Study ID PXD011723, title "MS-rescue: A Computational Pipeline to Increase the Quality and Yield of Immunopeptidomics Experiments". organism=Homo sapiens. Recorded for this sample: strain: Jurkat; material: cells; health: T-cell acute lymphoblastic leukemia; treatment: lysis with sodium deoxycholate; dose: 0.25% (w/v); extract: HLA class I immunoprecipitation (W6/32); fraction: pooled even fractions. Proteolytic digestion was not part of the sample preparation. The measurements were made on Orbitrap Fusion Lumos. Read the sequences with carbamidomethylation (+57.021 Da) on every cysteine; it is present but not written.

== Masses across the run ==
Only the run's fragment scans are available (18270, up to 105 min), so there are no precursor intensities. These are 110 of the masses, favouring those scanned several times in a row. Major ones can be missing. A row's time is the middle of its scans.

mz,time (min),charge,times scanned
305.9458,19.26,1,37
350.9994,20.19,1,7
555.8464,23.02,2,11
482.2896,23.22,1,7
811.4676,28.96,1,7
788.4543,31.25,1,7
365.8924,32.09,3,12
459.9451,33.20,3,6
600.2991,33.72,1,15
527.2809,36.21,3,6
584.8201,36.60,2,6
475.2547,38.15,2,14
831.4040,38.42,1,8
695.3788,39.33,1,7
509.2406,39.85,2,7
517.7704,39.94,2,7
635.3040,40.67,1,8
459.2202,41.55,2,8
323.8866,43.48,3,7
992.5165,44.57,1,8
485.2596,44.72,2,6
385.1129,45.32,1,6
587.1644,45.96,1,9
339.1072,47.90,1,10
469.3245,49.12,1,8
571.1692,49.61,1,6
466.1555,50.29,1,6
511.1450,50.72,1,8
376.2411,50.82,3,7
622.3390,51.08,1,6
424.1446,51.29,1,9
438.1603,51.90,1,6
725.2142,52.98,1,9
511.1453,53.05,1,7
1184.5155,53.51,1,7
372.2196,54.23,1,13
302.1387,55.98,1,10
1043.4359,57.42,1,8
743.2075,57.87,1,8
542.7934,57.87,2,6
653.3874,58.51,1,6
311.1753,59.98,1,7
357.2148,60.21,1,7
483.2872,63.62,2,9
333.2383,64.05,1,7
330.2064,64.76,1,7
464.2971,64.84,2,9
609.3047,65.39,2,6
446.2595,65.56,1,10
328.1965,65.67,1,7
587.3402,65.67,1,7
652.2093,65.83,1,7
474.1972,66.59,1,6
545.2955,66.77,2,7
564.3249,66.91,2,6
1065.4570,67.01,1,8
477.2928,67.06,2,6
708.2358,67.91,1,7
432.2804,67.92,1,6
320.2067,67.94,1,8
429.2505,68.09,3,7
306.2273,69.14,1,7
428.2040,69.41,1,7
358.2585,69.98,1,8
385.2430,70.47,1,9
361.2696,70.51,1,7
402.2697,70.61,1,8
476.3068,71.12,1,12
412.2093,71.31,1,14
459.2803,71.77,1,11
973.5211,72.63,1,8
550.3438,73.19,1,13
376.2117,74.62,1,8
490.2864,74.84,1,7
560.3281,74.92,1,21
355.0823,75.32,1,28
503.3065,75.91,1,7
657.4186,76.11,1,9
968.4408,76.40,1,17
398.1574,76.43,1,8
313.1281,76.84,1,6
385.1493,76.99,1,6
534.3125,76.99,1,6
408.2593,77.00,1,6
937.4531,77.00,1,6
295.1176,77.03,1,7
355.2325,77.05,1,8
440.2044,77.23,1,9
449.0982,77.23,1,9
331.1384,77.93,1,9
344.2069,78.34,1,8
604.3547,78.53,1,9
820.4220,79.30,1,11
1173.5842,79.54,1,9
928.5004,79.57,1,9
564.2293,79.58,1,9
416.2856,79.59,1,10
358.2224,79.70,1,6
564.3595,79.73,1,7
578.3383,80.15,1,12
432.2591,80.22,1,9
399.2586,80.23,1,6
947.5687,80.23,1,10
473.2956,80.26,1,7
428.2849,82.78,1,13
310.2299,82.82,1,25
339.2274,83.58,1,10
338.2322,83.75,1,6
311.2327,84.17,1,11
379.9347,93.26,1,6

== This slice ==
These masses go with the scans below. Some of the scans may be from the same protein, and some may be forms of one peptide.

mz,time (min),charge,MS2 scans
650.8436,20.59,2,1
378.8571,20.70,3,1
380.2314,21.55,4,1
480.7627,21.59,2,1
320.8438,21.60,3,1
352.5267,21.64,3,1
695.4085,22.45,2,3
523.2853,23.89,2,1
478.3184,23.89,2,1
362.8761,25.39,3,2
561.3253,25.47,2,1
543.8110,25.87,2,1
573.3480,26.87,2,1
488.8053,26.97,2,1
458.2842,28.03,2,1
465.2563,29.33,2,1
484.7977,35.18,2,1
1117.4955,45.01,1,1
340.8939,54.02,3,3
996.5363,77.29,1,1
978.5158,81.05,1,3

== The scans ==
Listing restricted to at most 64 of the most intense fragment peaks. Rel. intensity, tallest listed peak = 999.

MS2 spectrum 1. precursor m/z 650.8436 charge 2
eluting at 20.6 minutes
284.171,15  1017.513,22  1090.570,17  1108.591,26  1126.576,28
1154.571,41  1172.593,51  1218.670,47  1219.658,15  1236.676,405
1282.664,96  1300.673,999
Fragment assignments: 284.171 (y2 +HK) | 1172.593 (y9) | 1017.513 (b8) | 1154.571 (b9 +H) | 1108.591 (y9-CH4SO) | 1090.570 (b9-CH4SO) | 1126.576 (a9) | 1300.673 (precursor)
Call: KM(ox)RNLETQHK (confidence 90%)
Protein: CCAAT/enhancer-binding protein beta (CEBPB, P17676)

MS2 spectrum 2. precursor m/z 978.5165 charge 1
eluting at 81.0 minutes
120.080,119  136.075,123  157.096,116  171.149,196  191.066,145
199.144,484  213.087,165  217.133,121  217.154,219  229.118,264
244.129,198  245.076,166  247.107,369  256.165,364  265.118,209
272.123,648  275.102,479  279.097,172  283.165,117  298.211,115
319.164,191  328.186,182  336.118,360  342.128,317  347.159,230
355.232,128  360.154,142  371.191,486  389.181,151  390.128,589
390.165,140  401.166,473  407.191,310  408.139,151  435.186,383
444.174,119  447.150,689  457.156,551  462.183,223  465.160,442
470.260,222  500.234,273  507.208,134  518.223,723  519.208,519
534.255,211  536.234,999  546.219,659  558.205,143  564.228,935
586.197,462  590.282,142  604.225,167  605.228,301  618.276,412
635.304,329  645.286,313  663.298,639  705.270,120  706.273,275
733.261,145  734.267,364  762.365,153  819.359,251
Fragment assignments: 217.154 (y2 +VV) | 408.139 (b3 +EYD) | 465.160 (b4 +G) | 564.228 (b5 +V) | 663.298 (b6 +V) | 762.365 (b7 +V) | 199.144 (y2-H2O) | 298.211 (y3-H2O) | 447.150 (b4-H2O) | 546.219 (b5-H2O) | 645.286 (b6-H2O) | 265.118 (a2) | 536.234 (a5) | 635.304 (a6) | 256.165 (internal-GVV) | 272.123 (internal-DGV) | 336.118 (internal-YDG) | 355.232 (internal-GVVV) | 371.191 (internal-DGVV) | 435.186 (internal-YDGV) | 136.075 (imm. Y)
Call: EYDGVVVVV (confidence 99%)
Protein: NADH-ubiquinone oxidoreductase chain 6 (MT-ND6, P03923)

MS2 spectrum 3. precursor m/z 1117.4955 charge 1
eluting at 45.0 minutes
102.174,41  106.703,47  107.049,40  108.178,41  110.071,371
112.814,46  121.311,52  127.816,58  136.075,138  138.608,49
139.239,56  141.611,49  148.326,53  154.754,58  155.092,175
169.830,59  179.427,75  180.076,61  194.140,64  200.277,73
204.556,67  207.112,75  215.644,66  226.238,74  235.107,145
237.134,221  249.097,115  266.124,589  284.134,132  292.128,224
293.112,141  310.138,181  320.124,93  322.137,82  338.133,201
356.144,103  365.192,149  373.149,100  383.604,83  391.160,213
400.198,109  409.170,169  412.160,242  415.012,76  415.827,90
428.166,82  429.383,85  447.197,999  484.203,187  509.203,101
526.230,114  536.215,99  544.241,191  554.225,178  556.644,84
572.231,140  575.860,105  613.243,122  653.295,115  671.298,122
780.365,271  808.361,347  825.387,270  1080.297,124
Fragment assignments: 310.138 (y2 +QY) | 447.197 (y3 +H) | 235.107 (b2 +AY) | 322.137 (b3 +S) | 409.170 (b4 +S) | 572.231 (b5 +Y) | 671.298 (b6 +V) | 808.361 (b7 +H) | 292.128 (y2-H2O) | 391.160 (b4-H2O) | 554.225 (b5-H2O) | 653.295 (b6-H2O) | 207.112 (a2) | 544.241 (a5) | 780.365 (a7) | 320.124 (internal-YSS-H2O) | 338.133 (internal-YSS) | 365.192 (internal-VHQ) | 400.198 (internal-YVH) | 110.071 (imm. H) | 136.075 (imm. Y)
Call: AYSSYVHQY (confidence 99%)
Protein: Amyloid protein-binding protein 2 (APPBP2, Q92624)

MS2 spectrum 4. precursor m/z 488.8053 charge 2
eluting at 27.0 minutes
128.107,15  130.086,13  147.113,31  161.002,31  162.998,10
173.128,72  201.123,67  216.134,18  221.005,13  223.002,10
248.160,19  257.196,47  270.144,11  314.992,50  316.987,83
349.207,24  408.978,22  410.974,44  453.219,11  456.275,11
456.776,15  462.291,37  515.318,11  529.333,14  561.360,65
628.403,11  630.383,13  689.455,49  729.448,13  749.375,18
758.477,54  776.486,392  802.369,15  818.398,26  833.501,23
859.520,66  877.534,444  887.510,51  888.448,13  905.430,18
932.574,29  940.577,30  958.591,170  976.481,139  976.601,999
Fragment assignments: 147.113 (y1 +K) | 248.160 (y2 +T) | 349.207 (y3 +T) | 462.291 (y4 +L) | 561.360 (y5 +V) | 689.455 (y6 +K) | 776.486 (y7 +S) | 877.534 (y8 +T) | 201.123 (b2 +VT) | 515.318 (b5 +SKV) | 628.403 (b6 +L) | 729.448 (b7 +T) | 130.086 (y1-NH3) | 758.477 (y7-H2O) | 859.520 (y8-H2O) | 270.144 (b3-H2O) | 173.128 (a2) | 976.601 (precursor) | 216.134 (internal-SK)
Call: VTSKVLTTK (confidence 99%)
Protein: Trafficking protein particle complex subunit 9 (TRAPPC9, Q96Q05)

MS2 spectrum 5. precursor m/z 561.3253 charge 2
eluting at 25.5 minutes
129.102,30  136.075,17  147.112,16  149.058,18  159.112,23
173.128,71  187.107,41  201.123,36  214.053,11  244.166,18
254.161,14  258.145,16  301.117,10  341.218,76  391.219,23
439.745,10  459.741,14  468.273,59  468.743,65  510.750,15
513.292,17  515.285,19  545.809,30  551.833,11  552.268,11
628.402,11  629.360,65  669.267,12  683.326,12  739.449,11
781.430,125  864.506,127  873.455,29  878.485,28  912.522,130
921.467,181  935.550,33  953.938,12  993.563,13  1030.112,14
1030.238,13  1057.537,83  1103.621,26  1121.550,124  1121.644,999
Fragment assignments: 147.112 (y1 +K) | 244.166 (y2 +P) | 341.218 (y3 +P) | 864.506 (y8) | 935.550 (y9 +A) | 468.273 (y9^2+) | 187.107 (b2 +SV) | 258.145 (b3 +A) | 781.430 (b8) | 391.219 (b8^2+) | 878.485 (b9 +P) | 439.745 (b9^2+) | 129.102 (y1-H2O) | 159.112 (a2) | 1121.644 (precursor)
Call: SVAPARAQPPK (confidence 99%)
Protein: Zinc finger protein 688 (ZNF688, P0C7X2)

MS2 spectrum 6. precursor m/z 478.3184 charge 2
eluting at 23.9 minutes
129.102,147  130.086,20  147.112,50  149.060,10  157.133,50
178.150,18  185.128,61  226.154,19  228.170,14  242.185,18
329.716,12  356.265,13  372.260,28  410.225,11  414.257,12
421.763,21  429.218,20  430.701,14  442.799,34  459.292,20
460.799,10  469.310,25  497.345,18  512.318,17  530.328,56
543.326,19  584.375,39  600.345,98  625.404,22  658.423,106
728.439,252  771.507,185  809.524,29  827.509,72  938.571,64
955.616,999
Fragment assignments: 147.112 (y1 +K) | 372.260 (y3 +PK) | 459.292 (y4 +S) | 530.328 (y5 +A) | 658.423 (y6 +K) | 329.716 (y6^2+) | 771.507 (y7 +L) | 442.799 (y8^2+ +L) | 185.128 (b2 +AL) | 497.345 (b5 +LKA) | 584.375 (b6 +S) | 809.524 (b8 +PK) | 129.102 (y1-H2O) | 130.086 (y1-NH3) | 512.318 (y5-H2O) | 157.133 (a2) | 469.310 (precursor-H2O^2+)
Call: ALLKASPKK (confidence 99%)
Protein: Large ribosomal subunit protein eL14 (RPL14, P50914)

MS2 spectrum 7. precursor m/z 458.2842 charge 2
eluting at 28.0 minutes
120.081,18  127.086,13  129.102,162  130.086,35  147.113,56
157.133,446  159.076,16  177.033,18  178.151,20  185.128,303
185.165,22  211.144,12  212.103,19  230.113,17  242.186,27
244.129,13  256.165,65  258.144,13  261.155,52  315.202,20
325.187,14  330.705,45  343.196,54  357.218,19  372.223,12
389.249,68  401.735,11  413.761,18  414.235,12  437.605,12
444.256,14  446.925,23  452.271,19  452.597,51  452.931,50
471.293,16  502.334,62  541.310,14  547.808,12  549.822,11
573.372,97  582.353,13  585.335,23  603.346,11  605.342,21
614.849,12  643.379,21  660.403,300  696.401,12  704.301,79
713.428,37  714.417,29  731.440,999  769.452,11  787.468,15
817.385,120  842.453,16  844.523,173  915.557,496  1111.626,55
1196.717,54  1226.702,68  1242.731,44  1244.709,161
Fragment assignments: 147.113 (y1 +K) | 261.155 (y2 +N) | 389.249 (y3 +K) | 502.334 (y4 +L) | 573.372 (y5 +A) | 660.403 (y6 +S) | 330.705 (y6^2+) | 731.440 (y7 +A) | 844.523 (y8 +L) | 185.128 (b2 +AL) | 256.165 (b3 +A) | 343.196 (b4 +S) | 414.235 (b5 +A) | 769.452 (b8 +LKN) | 129.102 (y1-H2O) | 130.086 (y1-NH3) | 244.129 (y2-NH3) | 372.223 (y3-NH3) | 643.379 (y6-NH3) | 713.428 (y7-H2O) | 714.417 (y7-NH3) | 357.218 (y7-H2O^2+) | 413.761 (y8-H2O^2+) | 325.187 (b4-H2O) | 157.133 (a2) | 315.202 (a4) | 915.557 (precursor) | 159.076 (internal-AS) | 212.103 (internal-ASA-H2O) | 230.113 (internal-ASA) | 242.186 (internal-LK)
Call: ALASALKNK (confidence 99%)
Protein: Guanine nucleotide-binding protein-like 3-like protein (GNL3L, Q9NVN8)

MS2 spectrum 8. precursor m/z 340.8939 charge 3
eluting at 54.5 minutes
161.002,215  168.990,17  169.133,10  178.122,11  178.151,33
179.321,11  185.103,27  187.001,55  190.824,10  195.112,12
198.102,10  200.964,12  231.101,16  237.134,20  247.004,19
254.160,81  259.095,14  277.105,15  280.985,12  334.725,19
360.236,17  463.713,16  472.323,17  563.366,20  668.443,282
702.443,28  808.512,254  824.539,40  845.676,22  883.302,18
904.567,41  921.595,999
Fragment assignments: 472.323 (y4) | 668.443 (y6 +PV) | 334.725 (y6^2+) | 824.539 (y7 +R) | 921.595 (y8 +P) | 904.567 (y8-NH3) | 169.133 (a2) | 254.160 (internal-PR) | 563.366 (internal-PRPVL)
Call: VPRPVLRAL (confidence 99%)
Protein: ATP-dependent RNA helicase DDX24 (DDX24, Q9GZR7)

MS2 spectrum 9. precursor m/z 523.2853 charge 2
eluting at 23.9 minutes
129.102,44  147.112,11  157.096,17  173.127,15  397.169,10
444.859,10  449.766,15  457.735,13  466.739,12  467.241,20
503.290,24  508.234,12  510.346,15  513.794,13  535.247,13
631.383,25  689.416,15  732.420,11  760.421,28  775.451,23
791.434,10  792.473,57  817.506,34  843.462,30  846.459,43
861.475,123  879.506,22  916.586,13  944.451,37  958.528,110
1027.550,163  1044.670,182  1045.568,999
Fragment assignments: 503.290 (y4) | 631.383 (y5 +K) | 760.421 (y6 +E) | 861.475 (y7 +T) | 958.528 (y8 +P) | 457.735 (b8^2+) | 843.462 (y7-H2O) | 397.169 (b4-H2O) | 157.096 (a2)
Call: SPTEKQRSL (confidence 99%)
Protein: Zinc finger protein 496 (ZNF496, Q96IT1)
Probably co-isolated: RPKKPGQSF [z=2] - 510.346 (b4) | 535.247 (y5) | 791.434 (y7) | 792.473 (b7) | 879.506 (b8)

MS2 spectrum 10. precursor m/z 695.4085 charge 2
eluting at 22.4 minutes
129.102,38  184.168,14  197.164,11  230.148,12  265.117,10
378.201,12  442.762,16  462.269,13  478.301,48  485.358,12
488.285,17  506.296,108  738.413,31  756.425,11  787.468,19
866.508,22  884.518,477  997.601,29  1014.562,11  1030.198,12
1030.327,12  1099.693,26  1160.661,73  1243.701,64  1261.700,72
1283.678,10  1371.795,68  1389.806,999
Fragment assignments: 787.468 (y7) | 884.518 (y8 +P) | 442.762 (y8^2+) | 997.601 (y9 +I) | 1160.661 (y10 +Y) | 1261.700 (y11 +T) | 230.148 (b2 +KT) | 506.296 (b4 +YI) | 1014.562 (b9) | 1243.701 (b11 +TK) | 129.102 (y1-H2O) | 866.508 (y8-H2O) | 488.285 (b4-H2O) | 478.301 (a4) | 1389.806 (precursor) | 265.117 (internal-TY) | 378.201 (internal-TYI)
Call: KTYIPPKGETKK (confidence 99%)
Protein: High mobility group protein B1 (HMGB1, P09429) (or a close relative)

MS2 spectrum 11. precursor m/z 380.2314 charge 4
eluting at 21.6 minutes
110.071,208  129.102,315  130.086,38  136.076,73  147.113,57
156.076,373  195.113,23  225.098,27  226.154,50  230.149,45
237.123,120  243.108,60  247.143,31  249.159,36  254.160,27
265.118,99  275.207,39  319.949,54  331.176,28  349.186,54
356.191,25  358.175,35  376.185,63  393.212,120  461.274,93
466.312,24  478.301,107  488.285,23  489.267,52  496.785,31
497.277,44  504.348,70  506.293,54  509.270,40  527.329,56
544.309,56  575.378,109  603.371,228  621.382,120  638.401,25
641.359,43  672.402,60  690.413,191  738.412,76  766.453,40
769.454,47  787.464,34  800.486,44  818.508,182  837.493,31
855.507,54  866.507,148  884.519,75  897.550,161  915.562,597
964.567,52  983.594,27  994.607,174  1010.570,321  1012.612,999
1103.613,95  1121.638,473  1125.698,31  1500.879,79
Relative to scan 10, the neutral mass is about 128.09 Da heavier. Shared peaks include scan 10's b2 and b4. Moved by the same mass: scan 10's y7 to 915.562 (y8 here), y8 to 1012.612 (y9 here), y9 to 1125.698 (y10 here).
Fragment assignments: 147.113 (y1 +K) | 275.207 (y2 +K) | 504.348 (y4 +TK) | 690.413 (y6 +GE) | 818.508 (y7 +K) | 915.562 (y8 +P) | 1012.612 (y9 +P) | 1125.698 (y10 +I) | 230.149 (b2 +KT) | 393.212 (b3 +Y) | 506.293 (b4 +I) | 129.102 (y1-H2O) | 130.086 (y1-NH3) | 672.402 (y6-H2O) | 897.550 (y8-H2O) | 994.607 (y9-H2O) | 376.185 (b3-NH3) | 488.285 (b4-H2O) | 489.267 (b4-NH3) | 478.301 (a4) | 195.113 (internal-PP) | 226.154 (internal-PK) | 237.123 (internal-TY-CO) | 265.118 (internal-TY) | 509.270 (internal-PPKGE) | 641.359 (internal-PKGETK) | 136.076 (imm. Y)
Call: KTYIPPKGETKKK (confidence 99%)
Protein: High mobility group protein B1 (HMGB1, P09429) (or a close relative)

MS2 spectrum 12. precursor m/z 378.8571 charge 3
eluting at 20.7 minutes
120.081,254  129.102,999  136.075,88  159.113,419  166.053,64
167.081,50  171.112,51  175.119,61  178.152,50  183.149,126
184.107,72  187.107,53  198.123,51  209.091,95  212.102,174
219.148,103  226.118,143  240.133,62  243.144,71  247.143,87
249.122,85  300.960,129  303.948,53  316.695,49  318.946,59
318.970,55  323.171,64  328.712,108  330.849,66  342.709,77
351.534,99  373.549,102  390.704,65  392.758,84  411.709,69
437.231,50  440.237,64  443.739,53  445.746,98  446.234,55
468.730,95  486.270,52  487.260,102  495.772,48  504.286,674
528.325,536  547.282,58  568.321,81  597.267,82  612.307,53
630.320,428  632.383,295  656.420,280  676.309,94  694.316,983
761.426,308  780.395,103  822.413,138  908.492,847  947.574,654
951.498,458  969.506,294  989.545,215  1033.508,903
Fragment assignments: 166.053 (y1 +M(ox)) | 597.267 (y5) | 694.316 (y6 +P) | 822.413 (y7 +K) | 411.709 (y7^2+) | 468.730 (y8^2+ +N) | 1033.508 (y9 +P) | 969.506 (b9) | 446.234 (y4-CH4SO) | 630.320 (y6-CH4SO) | 676.309 (y6-H2O) | 951.498 (b9-H2O) | 171.112 (a2)
Call: TPNKPSRTSM(ox) (confidence 99%)
Protein: Sarcoplasmic/endoplasmic reticulum calcium ATPase 2 (ATP2A2, P16615)
Probably co-isolated: KVFEKSRNK [z=3] - 504.286 (y4) | 632.383 (y5) | 761.426 (y6) | 908.492 (y7) | 989.545 (b8)

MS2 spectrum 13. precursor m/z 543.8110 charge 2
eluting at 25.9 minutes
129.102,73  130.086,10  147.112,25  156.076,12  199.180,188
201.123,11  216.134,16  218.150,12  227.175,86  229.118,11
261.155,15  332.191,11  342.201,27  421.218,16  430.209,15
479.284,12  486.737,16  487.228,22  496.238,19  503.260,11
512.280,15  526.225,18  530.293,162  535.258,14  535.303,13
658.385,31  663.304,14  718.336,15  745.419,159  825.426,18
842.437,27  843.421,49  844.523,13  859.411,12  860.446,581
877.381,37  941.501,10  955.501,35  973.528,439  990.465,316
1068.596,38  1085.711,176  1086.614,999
Fragment assignments: 147.112 (y1 +K) | 261.155 (y2 +N) | 332.191 (y3 +A) | 530.293 (y5 +PT) | 658.385 (y6 +K) | 745.419 (y7 +S) | 860.446 (y8 +D) | 973.528 (y9 +L) | 227.175 (b2 +IL) | 342.201 (b3 +D) | 129.102 (y1-H2O) | 130.086 (y1-NH3) | 512.280 (y5-H2O) | 842.437 (y8-H2O) | 843.421 (y8-NH3) | 199.180 (a2) | 1086.614 (precursor) | 201.123 (internal-LD-CO) | 216.134 (internal-SK) | 229.118 (internal-LD)
Call: ILDSKPTANK (confidence 99%)
Protein: Coronin-1C (CORO1C, Q9ULV4)

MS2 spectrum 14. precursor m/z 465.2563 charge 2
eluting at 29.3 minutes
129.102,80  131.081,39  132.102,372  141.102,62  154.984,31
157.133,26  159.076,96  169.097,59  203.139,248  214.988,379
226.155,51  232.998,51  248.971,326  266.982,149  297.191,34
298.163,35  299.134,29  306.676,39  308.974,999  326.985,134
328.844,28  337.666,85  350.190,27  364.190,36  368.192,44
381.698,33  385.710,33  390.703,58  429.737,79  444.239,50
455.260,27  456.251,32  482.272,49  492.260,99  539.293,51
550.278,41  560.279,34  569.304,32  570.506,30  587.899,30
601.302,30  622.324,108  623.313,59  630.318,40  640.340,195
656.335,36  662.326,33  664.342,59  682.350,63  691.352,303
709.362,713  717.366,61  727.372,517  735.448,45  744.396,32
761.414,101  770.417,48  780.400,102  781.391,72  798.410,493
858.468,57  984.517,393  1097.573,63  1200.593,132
Fragment assignments: 132.102 (y1 +L) | 203.139 (y2 +A) | 761.414 (y8) | 858.468 (y9 +P) | 429.737 (y9^2+) | 169.097 (b2 +AP) | 297.191 (b3 +K) | 482.272 (b5 +AN) | 539.293 (b6 +G) | 640.340 (b7 +T) | 727.372 (b8 +S) | 364.190 (b8^2+) | 798.410 (b9 +A) | 622.324 (b7-H2O) | 623.313 (b7-NH3) | 709.362 (b8-H2O) | 780.400 (b9-H2O) | 390.703 (b9-H2O^2+) | 141.102 (a2) | 770.417 (a9) | 456.251 (precursor-H2O^2+) | 131.081 (internal-GT-CO) | 159.076 (internal-GT) | 226.155 (internal-PK) | 569.304 (internal-PKANGT)
Call: APKANGTSAL (confidence 99%)
Protein: Nucleolar and coiled-body phosphoprotein 1 (NOLC1, Q14978)

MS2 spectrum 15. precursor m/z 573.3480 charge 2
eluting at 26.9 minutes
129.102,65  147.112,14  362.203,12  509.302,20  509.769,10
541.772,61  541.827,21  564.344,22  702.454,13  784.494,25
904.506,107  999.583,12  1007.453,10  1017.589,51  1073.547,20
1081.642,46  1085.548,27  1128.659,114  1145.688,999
Fragment assignments: 147.112 (y1 +K) | 362.203 (y3 +SQ) | 702.454 (y6 +KVI) | 904.506 (y8 +SD) | 1017.589 (y9 +I) | 509.302 (y9^2+) | 784.494 (b7) | 999.583 (b9 +SQ) | 129.102 (y1-H2O) | 564.344 (precursor-H2O^2+) | 1145.688 (precursor)
Call: KISDKVISQK (confidence 99%)
Protein: Unconventional myosin-VIIb (MYO7B, Q6PIF6)

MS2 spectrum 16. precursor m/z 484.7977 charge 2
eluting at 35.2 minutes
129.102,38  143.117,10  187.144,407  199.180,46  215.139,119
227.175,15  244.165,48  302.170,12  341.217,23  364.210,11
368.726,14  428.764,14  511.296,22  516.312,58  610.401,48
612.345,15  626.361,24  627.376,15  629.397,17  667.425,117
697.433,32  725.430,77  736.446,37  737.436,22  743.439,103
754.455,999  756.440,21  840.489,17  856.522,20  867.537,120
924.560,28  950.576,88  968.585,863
Fragment assignments: 244.165 (y2 +PK) | 610.401 (y5 +PRL) | 667.425 (y6 +G) | 754.455 (y7 +S) | 867.537 (y8 +L) | 215.139 (b2 +TL) | 302.170 (b3 +S) | 612.345 (b6 +GPR) | 725.430 (b7 +L) | 129.102 (y1-H2O) | 736.446 (y7-H2O) | 737.436 (y7-NH3) | 368.726 (y7-H2O^2+) | 187.144 (a2) | 697.433 (a7) | 968.585 (precursor)
Call: TLSGPRLPK (confidence 99%)
Protein: Unconventional myosin-VIIb (MYO7B, Q6PIF6)

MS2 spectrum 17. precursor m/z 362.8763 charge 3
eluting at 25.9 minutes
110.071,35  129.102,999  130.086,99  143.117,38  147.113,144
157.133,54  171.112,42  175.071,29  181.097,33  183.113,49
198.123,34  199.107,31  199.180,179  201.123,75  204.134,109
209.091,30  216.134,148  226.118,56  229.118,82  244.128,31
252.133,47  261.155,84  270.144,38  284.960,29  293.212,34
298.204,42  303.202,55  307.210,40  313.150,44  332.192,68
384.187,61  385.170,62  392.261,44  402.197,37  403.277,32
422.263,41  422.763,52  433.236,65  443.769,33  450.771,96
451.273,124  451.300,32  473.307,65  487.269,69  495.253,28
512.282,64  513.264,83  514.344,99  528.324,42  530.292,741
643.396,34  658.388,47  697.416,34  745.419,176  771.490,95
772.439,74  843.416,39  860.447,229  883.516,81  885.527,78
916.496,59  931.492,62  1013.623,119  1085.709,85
The same neutral mass as scan 13, at another charge and at about the same time. The peaks in common include scan 13's y1, y2, y3, y5, y6, y7 and y8.
Fragment assignments: 147.113 (y1 +K) | 261.155 (y2 +N) | 332.192 (y3 +A) | 433.236 (y4 +T) | 530.292 (y5 +P) | 658.388 (y6 +K) | 745.419 (y7 +S) | 860.447 (y8 +D) | 487.269 (y9^2+ +L) | 129.102 (y1-H2O) | 130.086 (y1-NH3) | 244.128 (y2-NH3) | 512.282 (y5-H2O) | 513.264 (y5-NH3) | 843.416 (y8-NH3) | 199.180 (a2) | 252.133 (internal-PTA-H2O) | 270.144 (internal-PTA) | 384.187 (internal-PTAN)
Call: ILDSKPTANK (confidence 99%)
Protein: Coronin-1C (CORO1C, Q9ULV4)

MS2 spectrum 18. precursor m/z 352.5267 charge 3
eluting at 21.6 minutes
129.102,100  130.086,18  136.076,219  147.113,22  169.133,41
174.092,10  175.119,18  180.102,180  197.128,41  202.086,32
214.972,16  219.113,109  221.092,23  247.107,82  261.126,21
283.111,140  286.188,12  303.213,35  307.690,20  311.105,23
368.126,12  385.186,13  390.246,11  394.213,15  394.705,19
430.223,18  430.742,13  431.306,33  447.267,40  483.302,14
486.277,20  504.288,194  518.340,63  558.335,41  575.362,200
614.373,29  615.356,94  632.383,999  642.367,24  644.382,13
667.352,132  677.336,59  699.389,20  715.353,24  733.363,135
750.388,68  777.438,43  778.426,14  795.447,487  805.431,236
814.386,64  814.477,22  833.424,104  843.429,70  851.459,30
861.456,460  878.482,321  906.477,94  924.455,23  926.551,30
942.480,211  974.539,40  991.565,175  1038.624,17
Fragment assignments: 147.113 (y1 +K) | 303.213 (y2 +R) | 431.306 (y3 +K) | 518.340 (y4 +S) | 575.362 (y5 +G) | 632.383 (y6 +G) | 795.447 (y7 +Y) | 942.480 (y8 +M(ox)) | 261.126 (b2 +LM(ox)) | 129.102 (y1-H2O) | 130.086 (y1-NH3) | 286.188 (y2-NH3) | 558.335 (y5-NH3) | 614.373 (y6-H2O) | 615.356 (y6-NH3) | 307.690 (y6-H2O^2+) | 777.438 (y7-H2O) | 778.426 (y7-NH3) | 878.482 (y8-CH4SO) | 197.128 (b2-CH4SO) | 221.092 (internal-YG) | 283.111 (internal-M(ox)Y-CO) | 311.105 (internal-M(ox)Y) | 368.126 (internal-M(ox)YG) | 136.076 (imm. Y)
Call: LM(ox)YGGSKRK (confidence 99%)
Protein: Src-like-adapter (SLA, Q13239)

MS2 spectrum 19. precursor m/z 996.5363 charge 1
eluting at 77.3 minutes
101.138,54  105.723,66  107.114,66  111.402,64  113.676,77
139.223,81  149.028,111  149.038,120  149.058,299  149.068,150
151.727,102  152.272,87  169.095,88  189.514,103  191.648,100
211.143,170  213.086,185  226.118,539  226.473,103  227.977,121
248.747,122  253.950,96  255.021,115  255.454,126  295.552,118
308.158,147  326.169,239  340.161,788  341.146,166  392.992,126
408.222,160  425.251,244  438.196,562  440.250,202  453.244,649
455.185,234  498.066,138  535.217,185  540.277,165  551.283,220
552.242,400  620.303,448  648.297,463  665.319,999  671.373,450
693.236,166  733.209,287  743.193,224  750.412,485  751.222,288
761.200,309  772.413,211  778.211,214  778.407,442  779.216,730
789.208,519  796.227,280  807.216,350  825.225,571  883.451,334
Fragment assignments: 671.373 (y6) | 883.451 (y8 +PD) | 211.143 (b2 +LP) | 326.169 (b3 +D) | 551.283 (b5 +PQ) | 665.319 (b6 +N) | 778.407 (b7 +I) | 648.297 (b6-NH3) | 750.412 (a7) | 340.161 (internal-PQN) | 341.146 (internal-DPQ) | 438.196 (internal-PDPQ) | 453.244 (internal-PQNI) | 455.185 (internal-DPQN) | 540.277 (internal-PQNIS) | 552.242 (internal-PDPQN)
Call: LPDPQNISL (confidence 99%)
Protein: tRNA-splicing endonuclease subunit Sen15 (TSEN15, Q8WW01)

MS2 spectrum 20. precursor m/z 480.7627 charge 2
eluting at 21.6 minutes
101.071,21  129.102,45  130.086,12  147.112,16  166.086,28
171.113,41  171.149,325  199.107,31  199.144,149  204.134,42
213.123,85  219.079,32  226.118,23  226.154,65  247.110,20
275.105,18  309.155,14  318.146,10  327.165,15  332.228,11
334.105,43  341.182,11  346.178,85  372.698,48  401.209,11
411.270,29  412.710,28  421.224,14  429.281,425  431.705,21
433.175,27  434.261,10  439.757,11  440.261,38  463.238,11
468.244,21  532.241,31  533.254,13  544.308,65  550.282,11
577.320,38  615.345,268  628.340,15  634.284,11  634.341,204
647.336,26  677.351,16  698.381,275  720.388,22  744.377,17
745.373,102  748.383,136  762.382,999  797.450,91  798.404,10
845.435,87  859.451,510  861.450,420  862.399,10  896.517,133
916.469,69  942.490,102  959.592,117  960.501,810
Fragment assignments: 147.112 (y1 +K) | 204.134 (y2 +G) | 332.228 (y3 +K) | 429.281 (y4 +P) | 544.308 (y5 +D) | 615.345 (y6 +A) | 762.382 (y7 +M(ox)) | 861.450 (y8 +V) | 199.144 (b2 +VV) | 346.178 (b3 +M(ox)) | 532.241 (b5 +AD) | 129.102 (y1-H2O) | 130.086 (y1-NH3) | 411.270 (y4-H2O) | 698.381 (y7-CH4SO) | 797.450 (y8-CH4SO) | 468.244 (b5-CH4SO) | 171.149 (a2) | 219.079 (internal-M(ox)A) | 226.154 (internal-PK) | 247.110 (internal-VM(ox)) | 318.146 (internal-VM(ox)A) | 334.105 (internal-M(ox)AD) | 341.182 (internal-DPK) | 433.175 (internal-VM(ox)AD)
Call: VVM(ox)ADPKGK (confidence 99%)
Protein: Distal membrane-arm assembly complex protein 1 (DMAC1, Q96GE9)

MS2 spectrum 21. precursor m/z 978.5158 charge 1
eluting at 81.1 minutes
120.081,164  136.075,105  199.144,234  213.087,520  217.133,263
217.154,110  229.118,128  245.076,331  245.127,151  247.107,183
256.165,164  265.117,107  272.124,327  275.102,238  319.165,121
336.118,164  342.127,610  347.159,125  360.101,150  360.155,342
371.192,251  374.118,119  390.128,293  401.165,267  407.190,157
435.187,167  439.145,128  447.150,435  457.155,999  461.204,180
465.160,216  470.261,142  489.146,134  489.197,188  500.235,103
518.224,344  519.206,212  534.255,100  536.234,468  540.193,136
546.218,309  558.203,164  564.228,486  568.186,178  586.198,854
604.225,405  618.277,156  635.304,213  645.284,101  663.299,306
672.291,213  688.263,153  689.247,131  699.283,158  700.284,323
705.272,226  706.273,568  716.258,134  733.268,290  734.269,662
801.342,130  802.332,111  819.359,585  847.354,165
The same precursor as scan 2 and at about the same time. Recurring here: scan 2's b4, b5, b6 and y2.
Fragment assignments: 217.154 (y2 +VV) | 465.160 (b4) | 564.228 (b5 +V) | 663.299 (b6 +V) | 199.144 (y2-H2O) | 447.150 (b4-H2O) | 546.218 (b5-H2O) | 645.284 (b6-H2O) | 265.117 (a2) | 536.234 (a5) | 635.304 (a6) | 136.075 (imm. Y)
Call: EYDGVVVVV (confidence 90%)
Protein: NADH-ubiquinone oxidoreductase chain 6 (MT-ND6, P03923)

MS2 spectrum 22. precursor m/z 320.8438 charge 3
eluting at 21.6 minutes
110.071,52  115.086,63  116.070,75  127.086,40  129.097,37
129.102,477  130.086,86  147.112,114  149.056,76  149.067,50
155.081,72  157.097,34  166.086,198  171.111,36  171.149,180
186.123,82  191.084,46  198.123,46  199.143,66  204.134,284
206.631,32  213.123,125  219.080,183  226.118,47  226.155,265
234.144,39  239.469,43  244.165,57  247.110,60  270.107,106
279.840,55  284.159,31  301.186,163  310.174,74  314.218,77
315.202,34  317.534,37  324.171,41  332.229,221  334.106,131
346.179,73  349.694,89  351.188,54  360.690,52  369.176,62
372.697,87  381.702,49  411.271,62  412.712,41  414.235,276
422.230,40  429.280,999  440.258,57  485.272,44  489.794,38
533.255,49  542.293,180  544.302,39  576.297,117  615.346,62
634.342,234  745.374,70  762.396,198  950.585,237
The same neutral mass as scan 20, at another charge and at about the same time. Recurring here: that scan's b2, b3, y1, y2, y3, y4 and y6.
Fragment assignments: 147.112 (y1 +K) | 204.134 (y2 +G) | 332.229 (y3 +K) | 429.280 (y4 +P) | 615.346 (y6 +AD) | 199.143 (b2 +VV) | 346.179 (b3 +M(ox)) | 129.102 (y1-H2O) | 130.086 (y1-NH3) | 186.123 (y2-H2O) | 314.218 (y3-H2O) | 315.202 (y3-NH3) | 411.271 (y4-H2O) | 206.631 (y4-NH3^2+) | 171.149 (a2) | 334.106 (internal-M(ox)AD)
Call: VVM(ox)ADPKGK (confidence 99%)
Protein: Distal membrane-arm assembly complex protein 1 (DMAC1, Q96GE9)

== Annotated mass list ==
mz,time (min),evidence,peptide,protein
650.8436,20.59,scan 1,KM(ox)RNLETQHK,CEBPB
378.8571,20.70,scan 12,TPNKPSRTSM(ox),ATP2A2
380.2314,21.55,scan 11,KTYIPPKGETKKK,HMGB1 (or a close relative)
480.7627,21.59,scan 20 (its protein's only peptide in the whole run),VVM(ox)ADPKGK,DMAC1 (rests on one peptide)
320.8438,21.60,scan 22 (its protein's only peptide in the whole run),VVM(ox)ADPKGK,DMAC1 (rests on one peptide)
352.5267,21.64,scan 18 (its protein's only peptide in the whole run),LM(ox)YGGSKRK,SLA (rests on one peptide)
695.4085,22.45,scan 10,KTYIPPKGETKK,HMGB1 (or a close relative)
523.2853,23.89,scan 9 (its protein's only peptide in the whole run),SPTEKQRSL,ZNF496 (rests on one peptide)
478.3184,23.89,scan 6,ALLKASPKK,RPL14
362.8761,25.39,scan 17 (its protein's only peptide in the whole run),ILDSKPTANK,CORO1C (rests on one peptide)
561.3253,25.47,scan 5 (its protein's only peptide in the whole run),SVAPARAQPPK,ZNF688 (rests on one peptide)
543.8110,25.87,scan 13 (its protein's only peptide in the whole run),ILDSKPTANK,CORO1C (rests on one peptide)
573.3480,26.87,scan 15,KISDKVISQK,MYO7B
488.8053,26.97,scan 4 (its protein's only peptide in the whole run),VTSKVLTTK,TRAPPC9 (rests on one peptide)
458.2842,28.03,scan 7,ALASALKNK,GNL3L
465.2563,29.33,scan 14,APKANGTSAL,NOLC1
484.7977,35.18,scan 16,TLSGPRLPK,MYO7B
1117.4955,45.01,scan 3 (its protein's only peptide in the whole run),AYSSYVHQY,APPBP2 (rests on one peptide)
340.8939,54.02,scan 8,VPRPVLRAL,DDX24
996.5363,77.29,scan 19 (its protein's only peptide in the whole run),LPDPQNISL,TSEN15 (rests on one peptide)
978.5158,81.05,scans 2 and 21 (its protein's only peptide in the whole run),EYDGVVVVV,MT-ND6 (rests on one peptide)

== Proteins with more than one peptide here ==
- Scans 10 and 11: 2 peptides of High mobility group protein B1 (HMGB1, P09429). These scans cover residues 76-88 of its 215 residues. Each could also come from a close relative.
- Scans 15 and 16: 2 peptides of Unconventional myosin-VIIb (MYO7B, Q6PIF6). These scans cover residues 1416-1424 and 1845-1854 of its 2116 residues.